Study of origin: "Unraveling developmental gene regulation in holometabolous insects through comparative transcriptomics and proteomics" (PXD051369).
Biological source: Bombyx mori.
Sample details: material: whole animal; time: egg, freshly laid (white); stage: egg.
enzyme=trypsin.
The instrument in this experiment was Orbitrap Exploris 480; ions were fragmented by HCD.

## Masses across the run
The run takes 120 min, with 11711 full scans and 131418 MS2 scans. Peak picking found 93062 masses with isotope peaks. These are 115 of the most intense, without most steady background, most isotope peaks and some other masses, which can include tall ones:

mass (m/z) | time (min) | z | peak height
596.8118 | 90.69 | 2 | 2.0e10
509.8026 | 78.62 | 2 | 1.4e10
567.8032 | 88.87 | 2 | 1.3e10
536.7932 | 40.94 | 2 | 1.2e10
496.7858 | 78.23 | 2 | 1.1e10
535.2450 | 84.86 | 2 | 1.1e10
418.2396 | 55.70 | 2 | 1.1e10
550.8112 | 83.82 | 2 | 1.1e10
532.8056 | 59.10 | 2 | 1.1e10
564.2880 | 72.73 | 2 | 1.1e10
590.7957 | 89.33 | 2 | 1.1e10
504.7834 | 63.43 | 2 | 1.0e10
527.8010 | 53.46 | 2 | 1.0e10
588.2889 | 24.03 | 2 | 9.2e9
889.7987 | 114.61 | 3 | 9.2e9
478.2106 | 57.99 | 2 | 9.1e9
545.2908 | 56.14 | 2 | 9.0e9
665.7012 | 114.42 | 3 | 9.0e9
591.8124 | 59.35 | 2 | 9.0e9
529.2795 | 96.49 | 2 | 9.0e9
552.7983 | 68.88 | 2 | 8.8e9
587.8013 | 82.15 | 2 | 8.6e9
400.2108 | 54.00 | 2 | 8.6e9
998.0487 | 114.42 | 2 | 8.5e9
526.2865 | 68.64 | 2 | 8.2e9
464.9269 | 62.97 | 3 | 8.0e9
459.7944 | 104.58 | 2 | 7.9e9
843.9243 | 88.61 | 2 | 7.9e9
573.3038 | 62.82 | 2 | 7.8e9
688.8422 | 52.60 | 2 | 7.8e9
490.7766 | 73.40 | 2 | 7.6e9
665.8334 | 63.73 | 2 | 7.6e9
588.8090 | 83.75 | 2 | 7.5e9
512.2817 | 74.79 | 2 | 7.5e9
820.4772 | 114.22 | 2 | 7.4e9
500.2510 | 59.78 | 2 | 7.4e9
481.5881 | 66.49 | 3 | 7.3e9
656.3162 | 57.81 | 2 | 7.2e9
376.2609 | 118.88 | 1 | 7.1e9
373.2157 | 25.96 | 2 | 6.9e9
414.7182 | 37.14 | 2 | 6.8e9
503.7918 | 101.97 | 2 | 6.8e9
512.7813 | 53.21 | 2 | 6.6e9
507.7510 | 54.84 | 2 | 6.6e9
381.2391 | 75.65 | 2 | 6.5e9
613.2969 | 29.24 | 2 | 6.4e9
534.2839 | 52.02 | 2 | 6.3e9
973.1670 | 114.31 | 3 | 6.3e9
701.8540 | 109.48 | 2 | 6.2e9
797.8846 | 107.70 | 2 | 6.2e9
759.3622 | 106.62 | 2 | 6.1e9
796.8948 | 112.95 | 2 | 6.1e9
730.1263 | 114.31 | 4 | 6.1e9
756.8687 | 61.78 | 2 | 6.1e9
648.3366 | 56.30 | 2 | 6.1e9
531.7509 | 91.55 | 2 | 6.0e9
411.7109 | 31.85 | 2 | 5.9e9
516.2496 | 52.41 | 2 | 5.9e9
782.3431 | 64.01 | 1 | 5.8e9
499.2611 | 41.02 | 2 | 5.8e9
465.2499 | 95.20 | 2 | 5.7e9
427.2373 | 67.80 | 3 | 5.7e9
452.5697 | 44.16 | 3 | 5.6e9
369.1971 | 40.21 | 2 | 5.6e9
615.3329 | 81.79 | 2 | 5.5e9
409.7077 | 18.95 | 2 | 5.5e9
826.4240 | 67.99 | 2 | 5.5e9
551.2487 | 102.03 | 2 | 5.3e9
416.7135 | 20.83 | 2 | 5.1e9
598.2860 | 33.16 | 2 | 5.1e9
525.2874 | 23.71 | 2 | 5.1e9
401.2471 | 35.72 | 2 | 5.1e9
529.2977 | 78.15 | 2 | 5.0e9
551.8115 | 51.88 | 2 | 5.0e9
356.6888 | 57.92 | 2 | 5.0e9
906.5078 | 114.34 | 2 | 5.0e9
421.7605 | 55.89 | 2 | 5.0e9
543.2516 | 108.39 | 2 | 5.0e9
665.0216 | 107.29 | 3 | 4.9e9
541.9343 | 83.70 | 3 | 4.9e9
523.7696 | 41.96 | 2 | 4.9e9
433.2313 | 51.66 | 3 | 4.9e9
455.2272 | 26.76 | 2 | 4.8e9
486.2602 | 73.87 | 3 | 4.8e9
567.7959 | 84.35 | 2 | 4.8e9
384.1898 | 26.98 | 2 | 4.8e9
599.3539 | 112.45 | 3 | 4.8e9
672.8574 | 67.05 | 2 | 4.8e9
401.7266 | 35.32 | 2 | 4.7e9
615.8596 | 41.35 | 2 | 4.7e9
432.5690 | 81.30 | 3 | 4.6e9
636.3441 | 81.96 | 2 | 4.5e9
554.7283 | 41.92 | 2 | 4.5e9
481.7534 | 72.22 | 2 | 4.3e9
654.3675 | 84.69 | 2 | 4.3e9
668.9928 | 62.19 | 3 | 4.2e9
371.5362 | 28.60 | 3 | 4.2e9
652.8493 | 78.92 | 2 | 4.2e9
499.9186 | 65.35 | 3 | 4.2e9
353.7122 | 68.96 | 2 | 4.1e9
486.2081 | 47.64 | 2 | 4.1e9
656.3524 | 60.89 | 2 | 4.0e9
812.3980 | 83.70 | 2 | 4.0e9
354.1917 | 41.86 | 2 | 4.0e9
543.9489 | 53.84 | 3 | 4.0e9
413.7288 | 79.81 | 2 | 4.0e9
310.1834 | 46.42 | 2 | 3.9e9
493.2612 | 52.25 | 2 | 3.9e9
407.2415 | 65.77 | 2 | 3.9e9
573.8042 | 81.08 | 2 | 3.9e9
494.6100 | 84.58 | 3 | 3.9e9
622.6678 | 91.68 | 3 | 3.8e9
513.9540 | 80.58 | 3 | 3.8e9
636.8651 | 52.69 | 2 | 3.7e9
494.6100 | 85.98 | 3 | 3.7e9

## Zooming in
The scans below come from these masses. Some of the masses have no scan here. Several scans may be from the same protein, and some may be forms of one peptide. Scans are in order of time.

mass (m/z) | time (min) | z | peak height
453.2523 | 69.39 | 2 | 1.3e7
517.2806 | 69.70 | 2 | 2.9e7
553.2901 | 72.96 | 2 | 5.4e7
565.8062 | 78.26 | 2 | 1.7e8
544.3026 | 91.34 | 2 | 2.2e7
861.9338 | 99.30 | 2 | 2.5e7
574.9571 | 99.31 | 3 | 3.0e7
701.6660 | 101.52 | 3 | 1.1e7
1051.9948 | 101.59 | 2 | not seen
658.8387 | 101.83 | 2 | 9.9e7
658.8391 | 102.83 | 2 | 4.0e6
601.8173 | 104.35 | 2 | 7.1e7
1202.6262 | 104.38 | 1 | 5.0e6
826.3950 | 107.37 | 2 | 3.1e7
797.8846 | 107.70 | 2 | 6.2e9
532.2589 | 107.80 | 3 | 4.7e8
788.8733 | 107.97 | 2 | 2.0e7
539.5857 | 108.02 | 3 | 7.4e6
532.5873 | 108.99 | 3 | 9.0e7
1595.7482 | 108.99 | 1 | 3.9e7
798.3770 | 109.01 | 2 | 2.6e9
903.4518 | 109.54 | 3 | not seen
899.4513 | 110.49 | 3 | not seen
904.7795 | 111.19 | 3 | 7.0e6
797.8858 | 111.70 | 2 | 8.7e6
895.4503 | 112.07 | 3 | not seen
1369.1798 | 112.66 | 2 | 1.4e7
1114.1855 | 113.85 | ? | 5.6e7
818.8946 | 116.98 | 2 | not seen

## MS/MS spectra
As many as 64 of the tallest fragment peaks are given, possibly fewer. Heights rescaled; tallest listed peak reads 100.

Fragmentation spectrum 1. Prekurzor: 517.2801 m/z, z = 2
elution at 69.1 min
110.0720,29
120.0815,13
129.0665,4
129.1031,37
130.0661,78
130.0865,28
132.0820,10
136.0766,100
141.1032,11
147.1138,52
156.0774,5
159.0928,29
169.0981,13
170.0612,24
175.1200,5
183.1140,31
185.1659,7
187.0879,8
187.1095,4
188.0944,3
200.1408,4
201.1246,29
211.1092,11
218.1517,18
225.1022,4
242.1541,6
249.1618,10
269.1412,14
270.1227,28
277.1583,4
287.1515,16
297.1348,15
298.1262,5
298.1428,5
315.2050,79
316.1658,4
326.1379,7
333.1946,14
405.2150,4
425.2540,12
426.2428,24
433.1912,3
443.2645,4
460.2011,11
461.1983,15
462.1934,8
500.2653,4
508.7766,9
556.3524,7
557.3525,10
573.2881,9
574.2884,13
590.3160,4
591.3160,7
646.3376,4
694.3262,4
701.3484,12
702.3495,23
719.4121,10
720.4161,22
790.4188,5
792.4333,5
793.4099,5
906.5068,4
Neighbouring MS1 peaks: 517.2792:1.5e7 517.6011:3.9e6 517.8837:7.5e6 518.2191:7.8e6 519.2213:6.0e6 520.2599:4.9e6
Shortlist:
1. QWYLQPAK | near certain
From: Low molecular mass lipoprotein 3 (LP3, Q00802) (or a close relative)
Ions assigned: 129.1031 = y1-18 | 130.0865 = y1-17 | 136.0766 = immonium Y | 141.1032 = internal PA-28 | 147.1138 = y1 | 159.0928 = immonium W | 169.0981 = internal PA | 200.1408 = y2-18 | 201.1246 = y2-17 | 218.1517 = y2 | 242.1541 = internal LQ | 249.1618 = internal YL-28 | 277.1583 = internal YL | 287.1515 = a2 | 297.1348 = b2-18 | 315.2050 = y3 | 405.2150 = internal YLQ | 425.2540 = y4-18 | 443.2645 = y4 | 460.2011 = b3-18 | 556.3524 = y5 | 573.2881 = b4-18 | 701.3484 = b5-18 | 719.4121 = y6

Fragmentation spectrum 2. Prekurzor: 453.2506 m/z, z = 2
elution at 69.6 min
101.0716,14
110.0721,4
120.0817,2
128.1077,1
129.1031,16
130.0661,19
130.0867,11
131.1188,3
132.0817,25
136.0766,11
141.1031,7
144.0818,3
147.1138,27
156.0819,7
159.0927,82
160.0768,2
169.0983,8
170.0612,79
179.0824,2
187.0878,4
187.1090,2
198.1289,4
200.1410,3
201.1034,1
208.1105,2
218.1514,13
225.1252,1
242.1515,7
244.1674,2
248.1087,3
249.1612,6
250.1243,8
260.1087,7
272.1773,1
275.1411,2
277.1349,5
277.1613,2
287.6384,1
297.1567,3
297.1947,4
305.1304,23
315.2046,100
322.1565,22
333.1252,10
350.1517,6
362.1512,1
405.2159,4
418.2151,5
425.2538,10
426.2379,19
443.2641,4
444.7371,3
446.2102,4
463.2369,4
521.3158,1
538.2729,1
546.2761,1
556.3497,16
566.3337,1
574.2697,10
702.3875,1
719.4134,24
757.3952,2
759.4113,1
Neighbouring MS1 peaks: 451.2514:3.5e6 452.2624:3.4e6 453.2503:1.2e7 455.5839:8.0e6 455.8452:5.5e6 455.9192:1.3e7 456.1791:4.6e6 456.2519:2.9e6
Relative to scan 1, this peptide measures about 128.06 Da lighter. Recurring here: scan 1's y1, y2, y3, y4, y5 and y6.
Shortlist:
1. WYLQPAK | near certain
From: Low molecular mass lipoprotein 3 (LP3, Q00802) (or a close relative)
Ions assigned: 101.0716 = immonium Q | 129.1031 = y1-18 | 130.0867 = y1-17 | 136.0766 = immonium Y | 141.1031 = internal PA-28 | 147.1138 = y1 | 159.0927 = immonium W | 169.0983 = internal PA | 200.1410 = y2-18 | 218.1514 = y2 | 242.1515 = internal LQ | 297.1567 = internal QPA | 297.1947 = y3-18 | 315.2046 = y3 | 322.1565 = a2 | 350.1517 = b2 | 405.2159 = internal YLQ | 425.2538 = y4-18 | 426.2379 = y4-17 | 443.2641 = y4 | 444.7371 = parent-17(2+) | 463.2369 = b3 | 556.3497 = y5 | 574.2697 = b4-17 | 702.3875 = y6-17 | 719.4134 = y6

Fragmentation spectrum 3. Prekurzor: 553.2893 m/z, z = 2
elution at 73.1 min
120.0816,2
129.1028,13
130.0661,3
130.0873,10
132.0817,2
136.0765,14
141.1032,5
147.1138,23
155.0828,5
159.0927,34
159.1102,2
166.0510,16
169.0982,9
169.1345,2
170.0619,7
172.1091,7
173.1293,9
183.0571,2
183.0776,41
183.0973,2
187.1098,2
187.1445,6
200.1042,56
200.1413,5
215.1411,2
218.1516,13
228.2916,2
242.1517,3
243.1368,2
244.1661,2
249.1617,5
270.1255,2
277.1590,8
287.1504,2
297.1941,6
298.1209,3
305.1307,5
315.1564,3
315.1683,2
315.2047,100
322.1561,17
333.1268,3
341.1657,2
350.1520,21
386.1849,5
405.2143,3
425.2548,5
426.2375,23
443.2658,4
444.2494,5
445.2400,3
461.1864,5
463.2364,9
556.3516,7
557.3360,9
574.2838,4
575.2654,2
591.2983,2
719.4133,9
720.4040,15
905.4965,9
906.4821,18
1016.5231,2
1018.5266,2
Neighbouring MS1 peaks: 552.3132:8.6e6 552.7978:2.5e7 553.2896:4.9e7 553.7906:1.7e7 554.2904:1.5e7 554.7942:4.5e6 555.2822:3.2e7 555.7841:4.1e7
Relative to scan 1, this peptide measures about 72.02 Da heavier. Recurring here: scan 1's y1, y2 and y3.
Shortlist:
1. AQWYLQ[+0.9840]PAK | likely
From: Low molecular mass lipoprotein 3 (LP3, Q00802) (or a close relative), if the peptide is right
Ions assigned: 129.1028 = y1-18 | 130.0873 = y1-17 | 136.0765 = immonium Y | 141.1032 = internal PA-28 | 147.1138 = y1 | 159.0927 = immonium W | 169.0982 = internal PA | 172.1091 = a2 | 183.0776 = b2-17 | 200.1042 = b2 | 200.1413 = y2-18 | 215.1411 = internal LQ[+0.9840]-28 | 218.1516 = y2 | 243.1368 = internal LQ[+0.9840] | 249.1617 = internal YL-28 | 277.1590 = internal YL | 297.1941 = y3-18 | 315.2047 = y3 | 322.1561 = internal WY-28 | 350.1520 = internal WY | 386.1849 = b3 | 426.2375 = y4-18 | 444.2494 = y4 | 463.2364 = internal WYL | 557.3360 = y5 | 591.2983 = internal QWYL | 720.4040 = y6 | 906.4821 = y7

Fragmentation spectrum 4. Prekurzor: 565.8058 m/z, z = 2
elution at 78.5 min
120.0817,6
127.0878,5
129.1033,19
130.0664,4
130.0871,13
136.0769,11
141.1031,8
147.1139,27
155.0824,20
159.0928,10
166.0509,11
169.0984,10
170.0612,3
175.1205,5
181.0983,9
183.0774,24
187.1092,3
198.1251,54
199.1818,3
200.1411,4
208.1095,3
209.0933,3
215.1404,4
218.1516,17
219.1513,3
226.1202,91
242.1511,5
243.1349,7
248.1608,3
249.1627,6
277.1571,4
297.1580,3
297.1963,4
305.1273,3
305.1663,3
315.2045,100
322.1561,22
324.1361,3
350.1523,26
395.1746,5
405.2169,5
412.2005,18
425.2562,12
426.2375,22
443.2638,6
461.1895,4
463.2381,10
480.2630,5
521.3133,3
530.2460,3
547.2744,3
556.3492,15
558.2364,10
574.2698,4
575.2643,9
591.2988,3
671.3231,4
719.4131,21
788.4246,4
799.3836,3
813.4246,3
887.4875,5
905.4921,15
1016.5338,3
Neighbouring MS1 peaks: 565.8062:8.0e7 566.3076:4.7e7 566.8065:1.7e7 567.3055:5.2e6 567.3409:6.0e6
Compared with scan 1, this peptide measures about 97.05 Da heavier. The peaks in common include that scan's y1, y2, y3, y4, y5 and y6.
Shortlist:
1. [+26.0157]-AQWYLQPAK | likely
From: Low molecular mass lipoprotein 3 (LP3, Q00802) (or a close relative), if the peptide is right
Ions assigned: 129.1033 = y1-18 | 130.0871 = y1-17 | 136.0769 = immonium Y | 141.1031 = internal PA-28 | 147.1139 = y1 | 159.0928 = immonium W | 169.0984 = internal PA | 198.1251 = a2 | 200.1411 = y2-18 | 208.1095 = b2-18 | 209.0933 = b2-17 | 218.1516 = y2 | 226.1202 = b2 | 242.1511 = internal LQ | 249.1627 = internal YL-28 | 277.1571 = internal YL | 297.1580 = internal QPA | 297.1963 = y3-18 | 315.2045 = y3 | 322.1561 = internal WY-28 | 350.1523 = internal WY | 395.1746 = b3-17 | 405.2169 = internal YLQ | 412.2005 = b3 | 425.2562 = y4-18 | 426.2375 = y4-17 | 443.2638 = y4 | 463.2381 = internal WYL | 556.3492 = y5 | 558.2364 = b4-17 | 575.2643 = b4 | 591.2988 = internal QWYL | 671.3231 = b5-17 | 719.4131 = y6 | 799.3836 = b6-17 | 905.4921 = y7 | 1016.5338 = y8-17

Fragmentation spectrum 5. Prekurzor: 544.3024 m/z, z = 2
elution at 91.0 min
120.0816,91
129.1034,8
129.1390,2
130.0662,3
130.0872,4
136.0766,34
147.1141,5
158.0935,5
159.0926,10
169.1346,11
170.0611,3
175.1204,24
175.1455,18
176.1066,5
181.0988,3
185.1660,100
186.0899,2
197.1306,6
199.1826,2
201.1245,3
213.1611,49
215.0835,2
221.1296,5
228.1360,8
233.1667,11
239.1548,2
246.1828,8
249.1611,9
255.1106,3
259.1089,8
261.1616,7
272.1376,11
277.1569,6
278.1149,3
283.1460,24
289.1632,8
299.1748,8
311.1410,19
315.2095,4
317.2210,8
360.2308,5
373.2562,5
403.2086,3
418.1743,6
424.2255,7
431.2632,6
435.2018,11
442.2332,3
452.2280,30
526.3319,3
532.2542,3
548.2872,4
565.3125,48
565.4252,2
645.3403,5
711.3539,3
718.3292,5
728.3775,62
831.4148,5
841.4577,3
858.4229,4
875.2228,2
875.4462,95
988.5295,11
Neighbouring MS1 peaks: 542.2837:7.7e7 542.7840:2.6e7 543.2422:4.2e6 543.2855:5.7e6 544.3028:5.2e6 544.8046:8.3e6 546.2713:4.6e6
Shortlist:
1. VLFYIYNR | near certain
From: Low molecular mass lipoprotein 3 (LP3, Q00802) (or a close relative)
Ions assigned: 120.0816 = immonium F | 136.0766 = immonium Y | 158.0935 = y1-17 | 175.1204 = y1 | 185.1660 = a2 | 213.1611 = b2 | 233.1667 = internal LF-28 | 249.1611 = internal YI-28 | 261.1616 = internal LF | 272.1376 = y2-17 | 277.1569 = internal YI | 278.1149 = internal YN | 283.1460 = internal FY-28 | 289.1632 = y2 | 311.1410 = internal FY | 360.2308 = b3 | 424.2255 = internal LFY | 435.2018 = y3-17 | 452.2280 = y3 | 548.2872 = y4-17 | 565.3125 = y4 | 711.3539 = y5-17 | 728.3775 = y5 | 858.4229 = y6-17 | 875.4462 = y6 | 988.5295 = y7

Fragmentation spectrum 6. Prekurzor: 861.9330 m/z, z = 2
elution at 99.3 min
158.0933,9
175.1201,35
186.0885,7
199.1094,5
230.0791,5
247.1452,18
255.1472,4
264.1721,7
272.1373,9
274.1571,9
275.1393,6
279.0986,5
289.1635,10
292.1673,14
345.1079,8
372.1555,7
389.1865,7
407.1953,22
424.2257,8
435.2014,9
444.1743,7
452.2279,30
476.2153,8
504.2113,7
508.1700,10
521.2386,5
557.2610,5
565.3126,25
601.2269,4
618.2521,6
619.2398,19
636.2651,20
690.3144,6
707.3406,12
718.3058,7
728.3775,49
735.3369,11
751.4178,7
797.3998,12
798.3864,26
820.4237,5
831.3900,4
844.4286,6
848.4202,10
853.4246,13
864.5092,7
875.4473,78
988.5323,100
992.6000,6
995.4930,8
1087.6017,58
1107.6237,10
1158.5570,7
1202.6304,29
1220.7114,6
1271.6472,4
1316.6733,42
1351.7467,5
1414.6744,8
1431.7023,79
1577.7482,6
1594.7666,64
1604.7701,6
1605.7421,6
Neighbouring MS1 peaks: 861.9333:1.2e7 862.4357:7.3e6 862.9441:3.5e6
Against scan 5, the neutral mass is about 635.26 Da heavier. Shared peaks include scan 5's y1, y2, y3, y4, y5, y6 and y7. Shifted by that mass: that scan's b2 to 848.4202 (b7 here), b3 to 995.4930 (b8 here).
Shortlist:
1. KYDNDVLFYIYNR | near certain
From: Low molecular mass lipoprotein 3 (LP3, Q00802) (or a close relative)
Ions assigned: 158.0933 = y1-17 | 175.1201 = y1 | 230.0791 = internal DN | 264.1721 = a2 | 272.1373 = y2-17 | 274.1571 = b2-18 | 275.1393 = b2-17 | 279.0986 = internal YD | 289.1635 = y2 | 292.1673 = b2 | 345.1079 = internal DND | 389.1865 = b3-18 | 407.1953 = b3 | 424.2257 = internal LFY | 435.2014 = y3-17 | 444.1743 = internal DNDV | 452.2279 = y3 | 504.2113 = b4-17 | 508.1700 = internal YDND | 521.2386 = b4 | 565.3126 = y4 | 618.2521 = b5-18 | 619.2398 = b5-17 | 636.2651 = b5 | 707.3406 = a6 | 718.3058 = b6-17 | 728.3775 = y5 | 735.3369 = b6 | 820.4237 = a7 | 831.3900 = b7-17 | 848.4202 = b7 | 853.4246 = parent-17(2+) | 875.4473 = y6 | 988.5323 = y7 | 995.4930 = b8 | 1087.6017 = y8 | 1158.5570 = b9 | 1202.6304 = y9 | 1271.6472 = b10 | 1316.6733 = y10 | 1414.6744 = y11-17 | 1431.7023 = y11 | 1577.7482 = y12-17 | 1594.7666 = y12

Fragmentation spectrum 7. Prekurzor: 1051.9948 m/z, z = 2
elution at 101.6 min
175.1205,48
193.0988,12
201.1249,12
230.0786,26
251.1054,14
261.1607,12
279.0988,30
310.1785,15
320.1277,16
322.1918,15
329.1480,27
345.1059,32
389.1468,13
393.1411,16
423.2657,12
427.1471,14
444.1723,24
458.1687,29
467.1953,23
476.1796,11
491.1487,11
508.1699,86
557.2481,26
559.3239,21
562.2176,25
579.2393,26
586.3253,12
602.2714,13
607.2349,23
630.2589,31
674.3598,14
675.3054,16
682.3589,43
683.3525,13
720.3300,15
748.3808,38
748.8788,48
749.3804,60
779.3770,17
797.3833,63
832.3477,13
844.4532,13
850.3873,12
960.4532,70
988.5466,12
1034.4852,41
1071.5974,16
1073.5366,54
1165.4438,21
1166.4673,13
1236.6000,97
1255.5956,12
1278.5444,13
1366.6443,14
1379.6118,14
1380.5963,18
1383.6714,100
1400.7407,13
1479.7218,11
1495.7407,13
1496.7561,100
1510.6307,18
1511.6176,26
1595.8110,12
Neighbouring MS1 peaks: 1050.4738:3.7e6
Shortlist:
1. YDNDVLFYIYN[+0.9840]REYSK | very likely
From: Low molecular mass lipoprotein 3 (LP3, Q00802) (or a close relative)
Ions assigned: 230.0786 = internal DN | 251.1054 = a2 | 261.1607 = internal LF | 279.0988 = b2 | 329.1480 = internal NDV | 345.1059 = internal DND | 393.1411 = b3 | 444.1723 = internal DNDV | 491.1487 = b4-17 | 508.1699 = b4 | 607.2349 = b5 | 682.3589 = y5 | 720.3300 = b6 | 748.8788 = y11(2+) | 749.3804 = y11(2+) 13C | 779.3770 = y6-18 | 797.3833 = y6 | 960.4532 = y7 | 1073.5366 = y8 | 1236.6000 = y9 | 1366.6443 = y10-17 | 1383.6714 = y10 | 1479.7218 = y11-17 | 1496.7561 = y11 | 1595.8110 = y12

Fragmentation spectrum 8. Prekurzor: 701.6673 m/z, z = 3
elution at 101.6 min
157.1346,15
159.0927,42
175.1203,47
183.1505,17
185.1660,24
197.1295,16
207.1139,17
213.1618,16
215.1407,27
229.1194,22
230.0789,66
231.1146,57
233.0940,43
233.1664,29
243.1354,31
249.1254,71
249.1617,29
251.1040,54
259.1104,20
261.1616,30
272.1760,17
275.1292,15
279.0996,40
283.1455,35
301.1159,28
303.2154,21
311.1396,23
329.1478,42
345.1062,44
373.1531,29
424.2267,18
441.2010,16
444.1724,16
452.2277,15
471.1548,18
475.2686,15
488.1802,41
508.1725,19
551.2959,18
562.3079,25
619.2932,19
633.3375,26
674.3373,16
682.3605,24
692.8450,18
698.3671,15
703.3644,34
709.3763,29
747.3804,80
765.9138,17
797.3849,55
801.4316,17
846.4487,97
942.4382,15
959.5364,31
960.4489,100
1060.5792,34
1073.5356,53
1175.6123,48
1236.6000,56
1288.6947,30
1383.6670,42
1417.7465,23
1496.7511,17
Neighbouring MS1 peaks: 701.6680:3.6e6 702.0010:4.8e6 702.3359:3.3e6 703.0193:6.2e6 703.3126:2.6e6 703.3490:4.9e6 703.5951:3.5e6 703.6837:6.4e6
The same neutral mass as scan 7, at another charge and at about the same time. Shared peaks include scan 7's b4, y5, y6, y7, y8, y9, y10 and y11.
Shortlist:
1. YDNDVLFYIYN[+0.9840]REYSK | near certain
From: Low molecular mass lipoprotein 3 (LP3, Q00802) (or a close relative)
Ions assigned: 251.1040 = a2 | 279.0996 = b2 | 329.1478 = internal NDV | 345.1062 = internal DND | 424.2267 = internal LFY | 444.1724 = internal DNDV | 508.1725 = b4 | 682.3605 = y5 | 797.3849 = y6 | 942.4382 = y7-18 | 960.4489 = y7 | 1073.5356 = y8 | 1236.6000 = y9 | 1383.6670 = y10 | 1496.7511 = y11

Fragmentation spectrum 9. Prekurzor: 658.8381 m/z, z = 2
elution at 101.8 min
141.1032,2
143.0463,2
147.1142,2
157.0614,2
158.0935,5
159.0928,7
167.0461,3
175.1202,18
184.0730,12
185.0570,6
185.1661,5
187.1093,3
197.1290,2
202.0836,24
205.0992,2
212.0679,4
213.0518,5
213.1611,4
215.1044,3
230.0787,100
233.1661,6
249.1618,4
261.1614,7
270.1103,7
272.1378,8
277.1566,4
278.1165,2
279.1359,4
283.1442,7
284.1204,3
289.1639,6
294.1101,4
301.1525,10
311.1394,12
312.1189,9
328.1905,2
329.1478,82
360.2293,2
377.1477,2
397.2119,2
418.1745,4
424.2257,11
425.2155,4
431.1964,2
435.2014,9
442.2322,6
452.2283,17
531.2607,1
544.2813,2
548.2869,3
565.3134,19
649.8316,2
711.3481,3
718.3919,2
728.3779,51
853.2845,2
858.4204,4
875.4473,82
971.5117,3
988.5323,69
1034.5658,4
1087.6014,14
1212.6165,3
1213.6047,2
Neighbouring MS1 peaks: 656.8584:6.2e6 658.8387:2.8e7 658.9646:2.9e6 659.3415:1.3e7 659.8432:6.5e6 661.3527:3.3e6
Compared with scan 5, this peptide measures about 229.07 Da heavier. Shared peaks include that scan's y1, y2, y3, y4, y5, y6 and y7. Shifted by that mass: scan 5's b2 to 442.2322 (b4 here).
Shortlist:
1. NDVLFYIYNR | near certain
From: Low molecular mass lipoprotein 3 (LP3, Q00802) (or a close relative)
Ions assigned: 158.0935 = y1-17 | 175.1202 = y1 | 185.1661 = internal VL-28 | 187.1093 = internal DV-28 | 202.0836 = a2 | 212.0679 = b2-18 | 213.0518 = b2-17 | 213.1611 = internal VL | 215.1044 = internal DV | 230.0787 = b2 | 233.1661 = internal LF-28 | 249.1618 = internal YI-28 | 261.1614 = internal LF | 272.1378 = y2-17 | 277.1566 = internal YI | 278.1165 = internal YN | 289.1639 = y2 | 301.1525 = a3 | 311.1394 = b3-18 | 312.1189 = b3-17 | 328.1905 = internal DVL | 329.1478 = b3 | 360.2293 = internal VLF | 424.2257 = b4-18 | 435.2014 = y3-17 | 442.2322 = b4 | 452.2283 = y3 | 548.2869 = y4-17 | 565.3134 = y4 | 649.8316 = parent-18(2+) | 711.3481 = y5-17 | 728.3779 = y5 | 858.4204 = y6-17 | 875.4473 = y6 | 971.5117 = y7-17 | 988.5323 = y7 | 1087.6014 = y8

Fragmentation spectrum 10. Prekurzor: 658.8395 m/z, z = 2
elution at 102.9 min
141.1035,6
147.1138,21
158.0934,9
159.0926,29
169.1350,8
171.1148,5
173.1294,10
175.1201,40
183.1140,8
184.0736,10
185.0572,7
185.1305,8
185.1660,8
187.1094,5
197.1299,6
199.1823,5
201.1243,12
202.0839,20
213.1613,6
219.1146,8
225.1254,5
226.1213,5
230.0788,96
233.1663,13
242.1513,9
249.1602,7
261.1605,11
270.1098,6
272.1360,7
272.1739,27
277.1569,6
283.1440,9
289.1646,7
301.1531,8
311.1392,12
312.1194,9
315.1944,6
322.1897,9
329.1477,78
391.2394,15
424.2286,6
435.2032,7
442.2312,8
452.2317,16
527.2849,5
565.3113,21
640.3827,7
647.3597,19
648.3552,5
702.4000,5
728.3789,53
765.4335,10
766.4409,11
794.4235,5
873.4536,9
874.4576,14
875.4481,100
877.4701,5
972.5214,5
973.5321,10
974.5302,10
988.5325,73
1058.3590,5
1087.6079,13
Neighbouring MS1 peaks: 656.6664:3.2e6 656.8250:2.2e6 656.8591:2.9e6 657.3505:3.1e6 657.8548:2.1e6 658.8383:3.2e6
The same precursor as scan 9. Shared peaks include that scan's y1, y2, y3, y4, y5, y6, y7 and y8.
Shortlist:
1. NDVLFYIYNR | near certain
From: Low molecular mass lipoprotein 3 (LP3, Q00802) (or a close relative)
Ions assigned: 158.0934 = y1-17 | 175.1201 = y1 | 185.1660 = internal VL-28 | 202.0839 = a2 | 213.1613 = internal VL | 230.0788 = b2 | 233.1663 = internal LF-28 | 249.1602 = internal YI-28 | 261.1605 = internal LF | 272.1360 = y2-17 | 277.1569 = internal YI | 289.1646 = y2 | 301.1531 = a3 | 311.1392 = b3-18 | 312.1194 = b3-17 | 329.1477 = b3 | 424.2286 = internal LFY | 435.2032 = y3-17 | 442.2312 = b4 | 452.2317 = y3 | 565.3113 = y4 | 728.3789 = y5 | 875.4481 = y6 | 988.5325 = y7 | 1087.6079 = y8

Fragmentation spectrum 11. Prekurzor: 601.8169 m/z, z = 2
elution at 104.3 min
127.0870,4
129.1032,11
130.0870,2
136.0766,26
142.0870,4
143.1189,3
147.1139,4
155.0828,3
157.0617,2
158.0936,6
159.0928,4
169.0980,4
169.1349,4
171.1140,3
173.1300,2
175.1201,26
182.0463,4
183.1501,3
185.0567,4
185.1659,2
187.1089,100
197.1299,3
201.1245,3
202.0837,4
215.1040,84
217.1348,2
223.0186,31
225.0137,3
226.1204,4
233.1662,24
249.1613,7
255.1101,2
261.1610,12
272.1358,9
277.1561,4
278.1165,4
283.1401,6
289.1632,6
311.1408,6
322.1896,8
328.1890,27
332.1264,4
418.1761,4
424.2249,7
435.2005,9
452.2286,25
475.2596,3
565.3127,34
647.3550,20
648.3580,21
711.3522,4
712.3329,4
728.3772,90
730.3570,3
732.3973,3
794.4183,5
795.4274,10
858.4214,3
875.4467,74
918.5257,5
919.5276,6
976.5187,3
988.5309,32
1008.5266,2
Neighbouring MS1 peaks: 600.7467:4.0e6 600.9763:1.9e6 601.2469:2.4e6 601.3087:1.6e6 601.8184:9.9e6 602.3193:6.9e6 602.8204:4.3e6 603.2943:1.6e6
Relative to scan 9, the neutral mass is about 114.04 Da lighter. Shared peaks include scan 9's y1, y2, y3, y4, y5, y6 and y7. Moved by the same mass: scan 9's b3 to 215.1040 (b2 here), b4 to 328.1890 (b3 here).
Shortlist:
1. DVLFYIYNR | near certain
From: Low molecular mass lipoprotein 3 (LP3, Q00802) (or a close relative)
Ions assigned: 136.0766 = immonium Y | 158.0936 = y1-17 | 175.1201 = y1 | 187.1089 = a2 | 215.1040 = b2 | 233.1662 = internal LF-28 | 249.1613 = internal YI-28 | 261.1610 = internal LF | 272.1358 = y2-17 | 277.1561 = internal YI | 278.1165 = internal YN | 289.1632 = y2 | 311.1408 = internal FY | 328.1890 = b3 | 424.2249 = internal LFY | 435.2005 = y3-17 | 452.2286 = y3 | 475.2596 = b4 | 565.3127 = y4 | 711.3522 = y5-17 | 728.3772 = y5 | 858.4214 = y6-17 | 875.4467 = y6 | 988.5309 = y7

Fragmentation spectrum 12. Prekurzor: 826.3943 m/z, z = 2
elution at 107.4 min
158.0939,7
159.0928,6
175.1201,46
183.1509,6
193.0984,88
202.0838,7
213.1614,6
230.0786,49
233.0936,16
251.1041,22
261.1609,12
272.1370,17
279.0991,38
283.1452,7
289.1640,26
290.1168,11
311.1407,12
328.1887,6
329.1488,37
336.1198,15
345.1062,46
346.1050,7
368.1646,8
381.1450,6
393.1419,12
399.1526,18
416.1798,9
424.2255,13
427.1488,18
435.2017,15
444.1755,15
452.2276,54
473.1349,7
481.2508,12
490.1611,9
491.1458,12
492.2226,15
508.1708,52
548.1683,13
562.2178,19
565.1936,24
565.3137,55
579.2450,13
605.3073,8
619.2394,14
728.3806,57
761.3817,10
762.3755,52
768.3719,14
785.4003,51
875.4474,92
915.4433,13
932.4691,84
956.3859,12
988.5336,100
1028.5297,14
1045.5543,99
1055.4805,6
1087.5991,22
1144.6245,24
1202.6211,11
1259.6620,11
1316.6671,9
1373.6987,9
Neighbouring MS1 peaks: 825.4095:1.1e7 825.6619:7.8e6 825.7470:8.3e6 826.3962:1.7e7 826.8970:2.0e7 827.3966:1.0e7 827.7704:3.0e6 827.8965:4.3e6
Shortlist: no reliable match

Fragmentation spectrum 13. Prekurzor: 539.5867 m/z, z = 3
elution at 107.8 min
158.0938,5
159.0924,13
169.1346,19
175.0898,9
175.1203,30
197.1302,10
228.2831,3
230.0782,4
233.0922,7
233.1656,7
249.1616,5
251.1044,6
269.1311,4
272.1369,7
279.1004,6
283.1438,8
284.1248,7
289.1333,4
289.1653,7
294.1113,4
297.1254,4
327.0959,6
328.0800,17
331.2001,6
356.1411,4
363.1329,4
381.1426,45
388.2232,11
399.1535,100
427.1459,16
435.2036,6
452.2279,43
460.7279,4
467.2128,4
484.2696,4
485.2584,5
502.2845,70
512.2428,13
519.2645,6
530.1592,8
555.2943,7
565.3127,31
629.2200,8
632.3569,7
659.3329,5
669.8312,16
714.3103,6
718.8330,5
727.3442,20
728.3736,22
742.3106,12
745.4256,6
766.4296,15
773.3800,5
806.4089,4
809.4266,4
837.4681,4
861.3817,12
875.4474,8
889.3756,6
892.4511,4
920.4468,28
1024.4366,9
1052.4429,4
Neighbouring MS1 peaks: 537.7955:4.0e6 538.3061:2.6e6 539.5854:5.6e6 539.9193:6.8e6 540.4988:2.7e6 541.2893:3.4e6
Compared with scan 6, the neutral mass is about 106.11 Da lighter. Recurring here: scan 6's y1, y2, y3, y4, y5 and y6. Moved by the same mass: that scan's b6 to 629.2200 (b5 here), b7 to 742.3106 (b6 here), b8 to 889.3756 (b7 here), b9 to 1052.4429 (b8 here).
Shortlist:
1. YDNDVLFYIYNR + a sodium ion in place of a proton (+21.982 Da) (site open) | very likely
From: Low molecular mass lipoprotein 3 (LP3, Q00802) (or a close relative)
Ions assigned: 158.0938 = y1-17 | 175.1203 = y1 | 251.1044 = a2 | 272.1369 = y2-17 | 279.1004 = b2 | 289.1653 = y2 | 435.2036 = y3-17 | 452.2279 = y3 | 565.3127 = y4 | 629.2200 = b5 | 669.8312 = y10(2+) | 714.3103 = a6 | 718.8330 = y11-17(2+) | 727.3442 = y11(2+) | 728.3736 = y5 | 742.3106 = b6 | 861.3817 = a7 | 875.4474 = y6 | 889.3756 = b7 | 1052.4429 = b8

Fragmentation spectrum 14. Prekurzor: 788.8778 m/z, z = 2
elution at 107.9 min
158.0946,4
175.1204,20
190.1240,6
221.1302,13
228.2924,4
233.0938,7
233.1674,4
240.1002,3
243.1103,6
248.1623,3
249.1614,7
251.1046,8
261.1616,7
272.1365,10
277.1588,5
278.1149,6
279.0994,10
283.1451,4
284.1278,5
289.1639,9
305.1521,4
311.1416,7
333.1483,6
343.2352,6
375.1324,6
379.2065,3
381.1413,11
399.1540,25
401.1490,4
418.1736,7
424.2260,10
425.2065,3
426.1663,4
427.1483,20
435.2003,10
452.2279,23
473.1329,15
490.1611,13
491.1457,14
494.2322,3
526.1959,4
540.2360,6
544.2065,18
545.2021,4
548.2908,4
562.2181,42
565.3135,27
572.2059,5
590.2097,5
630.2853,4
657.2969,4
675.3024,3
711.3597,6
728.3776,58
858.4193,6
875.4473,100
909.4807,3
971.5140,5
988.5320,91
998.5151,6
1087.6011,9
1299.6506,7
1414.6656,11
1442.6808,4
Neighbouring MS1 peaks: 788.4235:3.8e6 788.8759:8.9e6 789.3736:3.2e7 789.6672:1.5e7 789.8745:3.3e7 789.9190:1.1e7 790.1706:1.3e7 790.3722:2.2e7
Shortlist:
1. YDND[-18.0106]VLFYIYNR | toss-up
2. YD[-18.0106]NDVLFYIYNR | long shot
Positional isomers that this scan does not fully resolve.
From: Low molecular mass lipoprotein 3 (LP3, Q00802) (or a close relative)
Ions assigned for the leading candidate: 158.0946 = y1-17 | 175.1204 = y1 | 233.1674 = internal LF-28 | 249.1614 = internal YI-28 | 251.1046 = a2 | 261.1616 = internal LF | 272.1365 = y2-17 | 277.1588 = internal YI | 278.1149 = internal YN | 279.0994 = b2 | 283.1451 = internal FY-28 | 289.1639 = y2 | 311.1416 = internal FY | 375.1324 = b3-18 | 424.2260 = internal LFY | 426.1663 = internal DND[-18.0106]V | 435.2003 = y3-17 | 452.2279 = y3 | 473.1329 = b4-17 | 490.1611 = b4 | 548.2908 = y4-17 | 565.3135 = y4 | 572.2059 = b5-17 | 728.3776 = y5 | 858.4193 = y6-17 | 875.4473 = y6 | 971.5140 = y7-17 | 988.5320 = y7 | 1087.6011 = y8

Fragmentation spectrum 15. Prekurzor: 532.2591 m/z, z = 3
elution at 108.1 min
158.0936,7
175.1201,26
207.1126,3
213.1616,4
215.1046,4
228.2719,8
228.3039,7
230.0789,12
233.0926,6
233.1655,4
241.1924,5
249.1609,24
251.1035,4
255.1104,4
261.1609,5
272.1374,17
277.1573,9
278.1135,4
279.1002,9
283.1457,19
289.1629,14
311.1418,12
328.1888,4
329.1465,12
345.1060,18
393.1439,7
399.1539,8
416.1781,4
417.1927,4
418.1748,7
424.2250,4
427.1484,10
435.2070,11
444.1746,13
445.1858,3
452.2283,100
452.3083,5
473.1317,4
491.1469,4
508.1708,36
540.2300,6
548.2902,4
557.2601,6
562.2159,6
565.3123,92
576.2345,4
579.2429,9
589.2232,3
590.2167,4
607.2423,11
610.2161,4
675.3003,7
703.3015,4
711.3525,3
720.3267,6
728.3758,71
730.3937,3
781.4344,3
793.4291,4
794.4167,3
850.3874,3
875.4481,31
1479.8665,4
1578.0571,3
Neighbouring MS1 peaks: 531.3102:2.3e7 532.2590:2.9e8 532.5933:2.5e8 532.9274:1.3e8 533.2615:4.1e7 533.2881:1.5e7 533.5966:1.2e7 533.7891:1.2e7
Compared with scan 13, the neutral mass is about 21.98 Da lighter. The peaks in common include that scan's b2, y1, y2, y3, y4, y5 and y6. Moved by the same mass: that scan's b5 to 607.2423, b6 to 720.3267.
Shortlist:
1. YDNDVLFYIYNR | near certain
From: Low molecular mass lipoprotein 3 (LP3, Q00802) (or a close relative)
Ions assigned: 158.0936 = y1-17 | 175.1201 = y1 | 213.1616 = internal VL | 215.1046 = internal DV | 230.0789 = internal DN | 233.1655 = internal LF-28 | 249.1609 = internal YI-28 | 251.1035 = a2 | 261.1609 = internal LF | 272.1374 = y2-17 | 277.1573 = internal YI | 278.1135 = internal YN | 279.1002 = b2 | 283.1457 = internal FY-28 | 289.1629 = y2 | 311.1418 = internal FY | 328.1888 = internal DVL | 329.1465 = internal NDV | 345.1060 = internal DND | 393.1439 = b3 | 424.2250 = internal LFY | 435.2070 = y3-17 | 444.1746 = internal DNDV | 452.2283 = y3 | 491.1469 = b4-17 | 508.1708 = b4 | 548.2902 = y4-17 | 565.3123 = y4 | 579.2429 = a5 | 589.2232 = b5-18 | 590.2167 = b5-17 | 607.2423 = b5 | 703.3015 = b6-17 | 711.3525 = y5-17 | 720.3267 = b6 | 728.3758 = y5 | 875.4481 = y6

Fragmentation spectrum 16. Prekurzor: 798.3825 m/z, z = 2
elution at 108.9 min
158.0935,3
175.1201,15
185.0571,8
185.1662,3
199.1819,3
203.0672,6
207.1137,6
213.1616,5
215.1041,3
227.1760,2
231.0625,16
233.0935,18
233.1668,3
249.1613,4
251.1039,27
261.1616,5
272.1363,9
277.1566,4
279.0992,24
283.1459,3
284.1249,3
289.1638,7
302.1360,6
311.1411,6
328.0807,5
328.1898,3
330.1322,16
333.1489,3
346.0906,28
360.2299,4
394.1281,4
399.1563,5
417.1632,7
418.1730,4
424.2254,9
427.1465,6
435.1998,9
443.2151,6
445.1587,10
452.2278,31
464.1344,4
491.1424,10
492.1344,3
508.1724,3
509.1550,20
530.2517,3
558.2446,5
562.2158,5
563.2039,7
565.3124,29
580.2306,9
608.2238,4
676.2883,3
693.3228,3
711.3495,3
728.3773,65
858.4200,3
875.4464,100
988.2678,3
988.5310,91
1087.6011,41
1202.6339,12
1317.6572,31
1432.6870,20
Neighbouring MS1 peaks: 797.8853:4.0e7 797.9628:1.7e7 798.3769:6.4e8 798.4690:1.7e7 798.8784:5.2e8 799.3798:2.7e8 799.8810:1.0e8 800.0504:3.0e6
Against scan 15, this peptide measures about 0.99 Da heavier. Shared peaks include that scan's b2, y1, y2, y3, y4, y5 and y6. Shifted by that mass: that scan's b3 to 394.1281, b4 to 509.1550, b5 to 608.2238.
Shortlist:
1. YDN[+0.9840]DVLFYIYNR | very likely
From: Low molecular mass lipoprotein 3 (LP3, Q00802) (or a close relative)
Ions assigned: 158.0935 = y1-17 | 175.1201 = y1 | 185.1662 = internal VL-28 | 203.0672 = internal DN[+0.9840]-28 | 213.1616 = internal VL | 215.1041 = internal DV | 231.0625 = internal DN[+0.9840] | 233.1668 = internal LF-28 | 249.1613 = internal YI-28 | 251.1039 = a2 | 261.1616 = internal LF | 272.1363 = y2-17 | 277.1566 = internal YI | 279.0992 = b2 | 283.1459 = internal FY-28 | 289.1638 = y2 | 311.1411 = internal FY | 328.1898 = internal DVL | 330.1322 = internal N[+0.9840]DV | 346.0906 = internal DN[+0.9840]D | 360.2299 = internal VLF | 394.1281 = b3 | 424.2254 = internal LFY | 435.1998 = y3-17 | 443.2151 = internal N[+0.9840]DVL | 445.1587 = internal DN[+0.9840]DV | 452.2278 = y3 | 491.1424 = b4-18 | 509.1550 = b4 | 565.3124 = y4 | 580.2306 = a5 | 608.2238 = b5 | 711.3495 = y5-17 | 728.3773 = y5 | 858.4200 = y6-17 | 875.4464 = y6 | 988.5310 = y7 | 1087.6011 = y8 | 1202.6339 = y9 | 1317.6572 = y10 | 1432.6870 = y11

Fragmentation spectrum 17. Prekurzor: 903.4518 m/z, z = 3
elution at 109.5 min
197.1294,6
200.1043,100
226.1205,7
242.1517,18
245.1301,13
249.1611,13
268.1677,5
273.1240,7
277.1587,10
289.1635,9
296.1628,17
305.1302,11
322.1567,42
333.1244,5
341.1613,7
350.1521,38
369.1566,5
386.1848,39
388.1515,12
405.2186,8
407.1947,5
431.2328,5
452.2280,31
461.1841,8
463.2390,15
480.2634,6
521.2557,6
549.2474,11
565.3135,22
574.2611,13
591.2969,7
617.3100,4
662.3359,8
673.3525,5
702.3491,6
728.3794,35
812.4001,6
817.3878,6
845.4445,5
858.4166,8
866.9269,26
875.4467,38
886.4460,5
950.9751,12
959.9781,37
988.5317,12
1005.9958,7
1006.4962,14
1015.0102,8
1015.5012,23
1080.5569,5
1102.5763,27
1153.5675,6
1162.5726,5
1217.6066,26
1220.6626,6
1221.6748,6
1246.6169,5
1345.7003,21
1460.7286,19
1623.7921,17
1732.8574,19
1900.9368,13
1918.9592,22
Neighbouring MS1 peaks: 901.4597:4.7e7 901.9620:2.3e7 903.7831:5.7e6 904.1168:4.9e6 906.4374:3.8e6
Shortlist:
1. AQWYLQPAK[+27.9949]YDNDVLFYIYNR | long shot
From: Low molecular mass lipoprotein 3 (LP3, Q00802) (or a close relative), if the peptide is right
Ions assigned: 200.1043 = b2 | 226.1205 = internal QP | 242.1517 = internal LQ | 249.1611 = internal YL-28 | 277.1587 = internal YL | 289.1635 = y2 | 322.1567 = internal WY-28 | 350.1521 = internal WY | 369.1566 = b3-17 | 386.1848 = b3 | 405.2186 = internal YLQ | 452.2280 = y3 | 463.2390 = internal WYL | 521.2557 = a4 | 549.2474 = b4 | 565.3135 = y4 | 591.2969 = internal QWYL | 662.3359 = b5 | 728.3794 = y5 | 858.4166 = y6-17 | 866.9269 = y13-18(2+) | 875.4467 = y6 | 950.9751 = y15-18(2+) | 959.9781 = y15(2+) | 988.5317 = y7 | 1015.0102 = y16-18(2+) | 1015.5012 = y16-17(2+) | 1080.5569 = y17(2+) | 1153.5675 = y18-17(2+) | 1246.6169 = y19-17(2+) | 1732.8574 = y13-18 | 1900.9368 = y15-18 | 1918.9592 = y15

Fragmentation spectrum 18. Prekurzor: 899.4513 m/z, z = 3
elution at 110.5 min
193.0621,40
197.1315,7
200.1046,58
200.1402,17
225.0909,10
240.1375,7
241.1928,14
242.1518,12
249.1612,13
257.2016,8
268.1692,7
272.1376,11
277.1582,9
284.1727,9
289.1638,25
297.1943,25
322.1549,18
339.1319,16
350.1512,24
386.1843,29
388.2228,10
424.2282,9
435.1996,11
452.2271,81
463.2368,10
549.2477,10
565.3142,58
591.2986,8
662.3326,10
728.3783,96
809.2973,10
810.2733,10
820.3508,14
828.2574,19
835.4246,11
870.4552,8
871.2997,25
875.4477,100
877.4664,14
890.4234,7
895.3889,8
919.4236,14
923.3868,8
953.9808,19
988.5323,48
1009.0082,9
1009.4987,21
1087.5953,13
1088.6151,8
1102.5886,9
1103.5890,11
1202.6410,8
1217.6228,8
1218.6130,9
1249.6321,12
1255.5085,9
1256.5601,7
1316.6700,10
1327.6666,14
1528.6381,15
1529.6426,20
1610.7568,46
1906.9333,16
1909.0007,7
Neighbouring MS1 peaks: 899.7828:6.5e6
Against scan 6, this peptide measures about 973.48 Da heavier. Shared peaks include that scan's y3, y4, y5, y6, y7, y8, y9 and y10.
Shortlist:
1. AQWYLQP[+15.9949]AKYDNDVLFYIYNR | toss-up
From: Low molecular mass lipoprotein 3 (LP3, Q00802) (or a close relative), if the peptide is right
Ions assigned: 200.1046 = b2 | 200.1402 = internal AK | 242.1518 = internal LQ | 249.1612 = internal YL-28 | 272.1376 = y2-17 | 277.1582 = internal YL | 289.1638 = y2 | 322.1549 = internal WY-28 | 350.1512 = internal WY | 386.1843 = b3 | 424.2282 = internal LFY | 435.1996 = y3-17 | 452.2271 = y3 | 463.2368 = internal WYL | 549.2477 = b4 | 565.3142 = y4 | 591.2986 = internal QWYL | 662.3326 = b5 | 728.3783 = y5 | 875.4477 = y6 | 953.9808 = y15(2+) | 988.5323 = y7 | 1009.0082 = y16-18(2+) | 1009.4987 = y16-17(2+) | 1087.5953 = y8 | 1102.5886 = b9 | 1103.5890 = b9 13C | 1202.6410 = y9 | 1316.6700 = y10 | 1906.9333 = y15

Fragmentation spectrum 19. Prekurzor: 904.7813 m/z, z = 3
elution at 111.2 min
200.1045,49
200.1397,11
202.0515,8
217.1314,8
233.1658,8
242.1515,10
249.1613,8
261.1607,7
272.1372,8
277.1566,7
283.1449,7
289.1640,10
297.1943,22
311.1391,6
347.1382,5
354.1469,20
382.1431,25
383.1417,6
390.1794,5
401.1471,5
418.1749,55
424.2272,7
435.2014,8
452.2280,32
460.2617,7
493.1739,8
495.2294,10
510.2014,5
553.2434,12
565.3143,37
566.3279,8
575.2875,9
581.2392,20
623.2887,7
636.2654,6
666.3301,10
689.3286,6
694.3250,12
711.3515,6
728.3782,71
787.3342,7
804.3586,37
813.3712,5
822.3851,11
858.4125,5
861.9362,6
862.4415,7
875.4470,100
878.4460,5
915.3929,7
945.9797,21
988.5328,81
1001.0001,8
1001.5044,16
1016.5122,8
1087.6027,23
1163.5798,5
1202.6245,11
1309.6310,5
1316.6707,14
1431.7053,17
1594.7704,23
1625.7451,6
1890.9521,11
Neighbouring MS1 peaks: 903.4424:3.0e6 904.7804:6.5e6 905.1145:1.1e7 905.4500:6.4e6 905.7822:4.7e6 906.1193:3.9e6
Compared with scan 6, the neutral mass is about 989.47 Da heavier. The peaks in common include that scan's y5, y6, y7, y8, y9, y10, y11 and y12. Moved by the same mass: scan 6's b5 to 1625.7451 (b13 here).
Shortlist:
1. AQW[+31.9898]YLQPAKYDNDVLFYIYNR | very likely
From: Low molecular mass lipoprotein 3 (LP3, Q00802) (or a close relative)
Ions assigned: 200.1045 = b2 | 200.1397 = internal AK | 233.1658 = internal LF-28 | 242.1515 = internal LQ | 249.1613 = internal YL-28 | 261.1607 = internal LF | 272.1372 = y2-17 | 277.1566 = internal YL | 283.1449 = internal FY-28 | 289.1640 = y2 | 297.1943 = internal PAK | 311.1391 = internal FY | 347.1382 = internal QW[+31.9898] | 354.1469 = internal W[+31.9898]Y-28 | 382.1431 = internal W[+31.9898]Y | 390.1794 = a3 | 401.1471 = b3-17 | 418.1749 = b3 | 424.2272 = internal LFY | 435.2014 = y3-17 | 452.2280 = y3 | 460.2617 = internal PAKY | 495.2294 = internal W[+31.9898]YL | 510.2014 = internal QW[+31.9898]Y | 553.2434 = a4 | 565.3143 = y4 | 575.2875 = internal PAKYD | 581.2392 = b4 | 623.2887 = internal QW[+31.9898]YL | 666.3301 = a5 | 689.3286 = internal PAKYDN | 694.3250 = b5 | 711.3515 = y5-17 | 728.3782 = y5 | 813.3712 = b13(2+) | 822.3851 = b6 | 861.9362 = y13(2+) | 862.4415 = y13(2+) 13C | 875.4470 = y6 | 945.9797 = y15(2+) | 988.5328 = y7 | 1001.0001 = y16-18(2+) | 1001.5044 = y16-17(2+) | 1087.6027 = y8 | 1202.6245 = y9 | 1316.6707 = y10 | 1431.7053 = y11 | 1594.7704 = y12 | 1625.7451 = b13 | 1890.9521 = y15

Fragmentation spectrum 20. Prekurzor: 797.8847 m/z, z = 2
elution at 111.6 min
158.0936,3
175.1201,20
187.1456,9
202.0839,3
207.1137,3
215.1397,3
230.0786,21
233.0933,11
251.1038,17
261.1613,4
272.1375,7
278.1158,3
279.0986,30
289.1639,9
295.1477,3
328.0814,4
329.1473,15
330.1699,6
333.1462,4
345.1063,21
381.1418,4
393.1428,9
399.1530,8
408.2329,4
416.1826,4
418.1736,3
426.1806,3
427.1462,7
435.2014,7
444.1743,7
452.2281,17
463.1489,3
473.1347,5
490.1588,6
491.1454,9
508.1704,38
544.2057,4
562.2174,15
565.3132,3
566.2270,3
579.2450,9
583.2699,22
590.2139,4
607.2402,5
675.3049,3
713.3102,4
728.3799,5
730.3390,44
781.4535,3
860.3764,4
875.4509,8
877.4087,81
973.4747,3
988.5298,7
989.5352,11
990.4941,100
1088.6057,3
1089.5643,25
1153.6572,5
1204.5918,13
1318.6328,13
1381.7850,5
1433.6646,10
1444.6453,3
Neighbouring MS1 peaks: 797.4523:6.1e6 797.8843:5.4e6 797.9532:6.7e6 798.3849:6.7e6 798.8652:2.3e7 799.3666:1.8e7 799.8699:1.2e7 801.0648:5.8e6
The same neutral mass as scan 15, in a different charge state, but 4 min later. Recurring here: that scan's b4, b5, y1, y2, y3, y4, y5 and y6.
Shortlist:
1. YDNDVLFYIYNR | near certain
From: Low molecular mass lipoprotein 3 (LP3, Q00802) (or a close relative)
Ions assigned: 158.0936 = y1-17 | 175.1201 = y1 | 251.1038 = a2 | 272.1375 = y2-17 | 279.0986 = b2 | 289.1639 = y2 | 329.1473 = internal NDV | 345.1063 = internal DND | 393.1428 = b3 | 435.2014 = y3-17 | 444.1743 = internal DNDV | 452.2281 = y3 | 490.1588 = b4-18 | 491.1454 = b4-17 | 508.1704 = b4 | 565.3132 = y4 | 579.2450 = a5 | 590.2139 = b5-17 | 607.2402 = b5 | 728.3799 = y5 | 875.4509 = y6 | 988.5298 = y7

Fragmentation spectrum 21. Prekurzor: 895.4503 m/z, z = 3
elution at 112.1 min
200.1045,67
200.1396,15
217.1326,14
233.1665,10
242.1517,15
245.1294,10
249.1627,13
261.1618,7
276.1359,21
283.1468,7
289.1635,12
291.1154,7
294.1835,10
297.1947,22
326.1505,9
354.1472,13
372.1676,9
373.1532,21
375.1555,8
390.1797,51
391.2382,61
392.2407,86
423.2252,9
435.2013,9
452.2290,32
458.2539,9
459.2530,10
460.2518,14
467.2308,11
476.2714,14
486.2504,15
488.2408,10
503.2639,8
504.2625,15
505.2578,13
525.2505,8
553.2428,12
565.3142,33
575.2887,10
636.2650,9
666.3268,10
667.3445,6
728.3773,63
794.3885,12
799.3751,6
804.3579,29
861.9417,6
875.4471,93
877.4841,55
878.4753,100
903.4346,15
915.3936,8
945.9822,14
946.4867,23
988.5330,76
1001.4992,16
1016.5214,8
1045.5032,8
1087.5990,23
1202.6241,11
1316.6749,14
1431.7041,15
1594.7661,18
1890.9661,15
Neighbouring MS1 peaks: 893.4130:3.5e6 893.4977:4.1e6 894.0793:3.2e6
Against scan 19, the neutral mass is about 27.99 Da lighter. Recurring here: that scan's y8, y9, y10, y11, y12, y13(2+), y15 and y15(2+). Shifted by that mass, divided by the ion's charge: scan 19's b3 to 390.1797, b4 to 553.2428, b5 to 666.3268, b6 to 794.3885, b13(2+) to 799.3751.
Shortlist:
1. AQW[+3.9949]YLQPAKYDNDVLFYIYNR | very likely
From: Low molecular mass lipoprotein 3 (LP3, Q00802) (or a close relative)
Ions assigned: 200.1045 = b2 | 200.1396 = internal AK | 233.1665 = internal LF-28 | 242.1517 = internal LQ | 261.1618 = internal LF | 289.1635 = y2 | 297.1947 = internal PAK | 326.1505 = internal W[+3.9949]Y-28 | 354.1472 = internal W[+3.9949]Y | 372.1676 = b3-18 | 373.1532 = b3-17 | 390.1797 = b3 | 435.2013 = y3-17 | 452.2290 = y3 | 467.2308 = internal W[+3.9949]YL | 525.2505 = a4 | 553.2428 = b4 | 565.3142 = y4 | 575.2887 = internal PAKYD | 666.3268 = b5 | 728.3773 = y5 | 794.3885 = b6 | 799.3751 = b13(2+) | 861.9417 = y13(2+) | 875.4471 = y6 | 945.9822 = y15(2+) | 946.4867 = y15(2+) 13C | 988.5330 = y7 | 1001.4992 = y16-17(2+) | 1087.5990 = y8 | 1202.6241 = y9 | 1316.6749 = y10 | 1431.7041 = y11 | 1594.7661 = y12 | 1890.9661 = y15

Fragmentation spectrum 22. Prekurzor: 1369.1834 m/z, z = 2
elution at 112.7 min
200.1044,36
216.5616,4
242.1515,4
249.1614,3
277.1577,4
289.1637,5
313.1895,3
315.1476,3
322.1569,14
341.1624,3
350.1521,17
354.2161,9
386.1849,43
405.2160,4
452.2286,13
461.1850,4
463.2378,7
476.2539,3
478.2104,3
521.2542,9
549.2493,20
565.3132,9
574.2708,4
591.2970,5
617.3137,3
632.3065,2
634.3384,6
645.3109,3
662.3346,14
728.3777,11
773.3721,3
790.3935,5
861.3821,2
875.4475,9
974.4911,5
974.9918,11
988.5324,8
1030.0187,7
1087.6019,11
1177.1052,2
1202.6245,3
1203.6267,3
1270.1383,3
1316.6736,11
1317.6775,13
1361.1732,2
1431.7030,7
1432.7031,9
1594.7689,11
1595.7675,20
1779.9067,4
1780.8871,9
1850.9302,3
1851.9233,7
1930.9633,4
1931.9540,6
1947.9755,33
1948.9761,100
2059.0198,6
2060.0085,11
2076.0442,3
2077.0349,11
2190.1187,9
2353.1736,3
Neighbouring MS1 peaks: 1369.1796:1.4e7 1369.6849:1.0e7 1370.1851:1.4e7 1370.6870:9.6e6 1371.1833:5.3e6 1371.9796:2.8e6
Compared with scan 19, the neutral mass is about 25.03 Da heavier. Shared peaks include that scan's y5, y6, y7, y8, y9, y10, y11 and y12.
Shortlist:
1. AQWYLQPAK[+57.0215]YDNDVLFYIYNR | likely
From: Low molecular mass lipoprotein 3 (LP3, Q00802) (or a close relative), if the peptide is right
Ions assigned: 200.1044 = b2 | 242.1515 = internal LQ | 249.1614 = internal YL-28 | 277.1577 = internal YL | 289.1637 = y2 | 315.1476 = internal QW | 322.1569 = internal WY-28 | 350.1521 = internal WY | 354.2161 = internal PAK[+57.0215] | 386.1849 = b3 | 405.2160 = internal YLQ | 452.2286 = y3 | 463.2378 = internal WYL | 478.2104 = internal QWY | 521.2542 = a4 | 549.2493 = b4 | 565.3132 = y4 | 591.2970 = internal QWYL | 632.3065 = internal PAK[+57.0215]YD | 634.3384 = a5 | 645.3109 = b5-17 | 662.3346 = b5 | 728.3777 = y5 | 773.3721 = b6-17 | 790.3935 = b6 | 875.4475 = y6 | 974.4911 = y15(2+) | 988.5324 = y7 | 1087.6019 = y8 | 1202.6245 = y9 | 1203.6267 = y9 13C | 1316.6736 = y10 | 1317.6775 = y10 13C | 1431.7030 = y11 | 1432.7031 = y11 13C | 1594.7689 = y12 | 1595.7675 = y12 13C | 1850.9302 = y14 | 1930.9633 = y15-17 | 1931.9540 = y15-17 13C | 1947.9755 = y15 | 2059.0198 = y16-17 | 2060.0085 = y16-17 13C | 2076.0442 = y16

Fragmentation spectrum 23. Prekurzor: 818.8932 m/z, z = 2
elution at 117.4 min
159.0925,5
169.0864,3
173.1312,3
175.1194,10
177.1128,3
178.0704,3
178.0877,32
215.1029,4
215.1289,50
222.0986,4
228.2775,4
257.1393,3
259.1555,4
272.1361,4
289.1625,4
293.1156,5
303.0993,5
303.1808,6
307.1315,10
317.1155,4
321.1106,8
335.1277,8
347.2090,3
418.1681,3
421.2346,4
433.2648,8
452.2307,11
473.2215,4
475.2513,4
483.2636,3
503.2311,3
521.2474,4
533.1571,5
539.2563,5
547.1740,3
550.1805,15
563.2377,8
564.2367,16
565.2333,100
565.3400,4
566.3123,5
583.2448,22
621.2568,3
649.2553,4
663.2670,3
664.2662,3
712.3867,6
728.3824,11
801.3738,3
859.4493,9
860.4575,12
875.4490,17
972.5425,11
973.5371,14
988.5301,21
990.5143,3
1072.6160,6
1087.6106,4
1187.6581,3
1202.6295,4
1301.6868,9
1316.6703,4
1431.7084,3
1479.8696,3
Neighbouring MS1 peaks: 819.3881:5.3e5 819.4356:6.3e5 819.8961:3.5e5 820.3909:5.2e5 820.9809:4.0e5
Relative to scan 15, the neutral mass is about 42.02 Da heavier. Shared peaks include that scan's y1, y2, y3, y5 and y6. Shifted by that mass: scan 15's b2 to 321.1106, b4 to 550.1805, b5 to 649.2553.
Shortlist:
1. [+42.0106]-YDNDVLFYIYNR | very likely
From: Low molecular mass lipoprotein 3 (LP3, Q00802) (or a close relative)
Ions assigned: 175.1194 = y1 | 178.0877 = a1 | 272.1361 = y2-17 | 289.1625 = y2 | 293.1156 = a2 | 303.0993 = b2-18 | 321.1106 = b2 | 452.2307 = y3 | 533.1571 = b4-17 | 550.1805 = b4 | 621.2568 = a5 | 649.2553 = b5 | 728.3824 = y5 | 875.4490 = y6 | 988.5301 = y7 | 1087.6106 = y8 | 1202.6295 = y9 | 1316.6703 = y10 | 1431.7084 = y11

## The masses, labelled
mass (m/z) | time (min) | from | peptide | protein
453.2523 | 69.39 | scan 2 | WYLQPAK | LP3 (or a close relative)
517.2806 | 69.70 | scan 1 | QWYLQPAK | LP3 (or a close relative)
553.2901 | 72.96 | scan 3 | AQWYLQ[+0.9840]PAK (uncertain) | LP3 (or a close relative), if the peptide is right
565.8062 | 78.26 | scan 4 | [+26.0157]-AQWYLQPAK (uncertain) | LP3 (or a close relative), if the peptide is right
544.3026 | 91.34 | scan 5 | VLFYIYNR | LP3 (or a close relative)
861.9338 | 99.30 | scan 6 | KYDNDVLFYIYNR | LP3 (or a close relative)
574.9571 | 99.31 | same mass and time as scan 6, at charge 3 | KYDNDVLFYIYNR | LP3 (or a close relative)
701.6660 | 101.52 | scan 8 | YDNDVLFYIYN[+0.9840]REYSK | LP3 (or a close relative)
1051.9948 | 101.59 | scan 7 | YDNDVLFYIYN[+0.9840]REYSK | LP3 (or a close relative)
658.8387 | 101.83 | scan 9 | NDVLFYIYNR | LP3 (or a close relative)
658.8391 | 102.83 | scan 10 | NDVLFYIYNR | LP3 (or a close relative)
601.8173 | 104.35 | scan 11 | DVLFYIYNR | LP3 (or a close relative)
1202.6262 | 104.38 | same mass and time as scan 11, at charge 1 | DVLFYIYNR | LP3 (or a close relative)
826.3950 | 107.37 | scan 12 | unlabelled | -
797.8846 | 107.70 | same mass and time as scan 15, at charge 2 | YDNDVLFYIYNR | LP3 (or a close relative)
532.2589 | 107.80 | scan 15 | YDNDVLFYIYNR | LP3 (or a close relative)
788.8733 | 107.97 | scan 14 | YDND[-18.0106]VLFYIYNR (site uncertain) | LP3 (or a close relative)
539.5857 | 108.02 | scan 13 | YDNDVLFYIYNR plus a sodium ion in place of a proton (+21.982 Da), site not determined | LP3 (or a close relative)
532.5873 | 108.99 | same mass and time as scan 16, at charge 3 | YDN[+0.9840]DVLFYIYNR | LP3 (or a close relative)
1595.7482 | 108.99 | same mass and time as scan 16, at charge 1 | YDN[+0.9840]DVLFYIYNR | LP3 (or a close relative)
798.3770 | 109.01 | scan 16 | YDN[+0.9840]DVLFYIYNR | LP3 (or a close relative)
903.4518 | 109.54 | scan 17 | AQWYLQPAK[+27.9949]YDNDVLFYIYNR (only a guess) | LP3 (or a close relative), if the peptide is right
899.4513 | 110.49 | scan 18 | AQWYLQP[+15.9949]AKYDNDVLFYIYNR (uncertain) | LP3 (or a close relative), if the peptide is right
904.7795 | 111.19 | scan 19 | AQW[+31.9898]YLQPAKYDNDVLFYIYNR | LP3 (or a close relative)
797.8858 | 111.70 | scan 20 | YDNDVLFYIYNR | LP3 (or a close relative)
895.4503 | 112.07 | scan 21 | AQW[+3.9949]YLQPAKYDNDVLFYIYNR | LP3 (or a close relative)
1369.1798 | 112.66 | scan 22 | AQWYLQPAK[+57.0215]YDNDVLFYIYNR (uncertain) | LP3 (or a close relative), if the peptide is right
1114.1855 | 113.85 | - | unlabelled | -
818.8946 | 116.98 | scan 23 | [+42.0106]-YDNDVLFYIYNR | LP3 (or a close relative)

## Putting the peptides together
- Scans 1, 2, 5, 6, 7, 8, 9, 10, 11, 13, 14, 15, 16, 19, 20, 21 and 23: 9 peptides of Low molecular mass lipoprotein 3 (LP3, Q00802). These scans cover residues 195-219 of its 256 residues. Each could also come from a close relative. Scans 3, 4, 17, 18 and 22 may belong here too.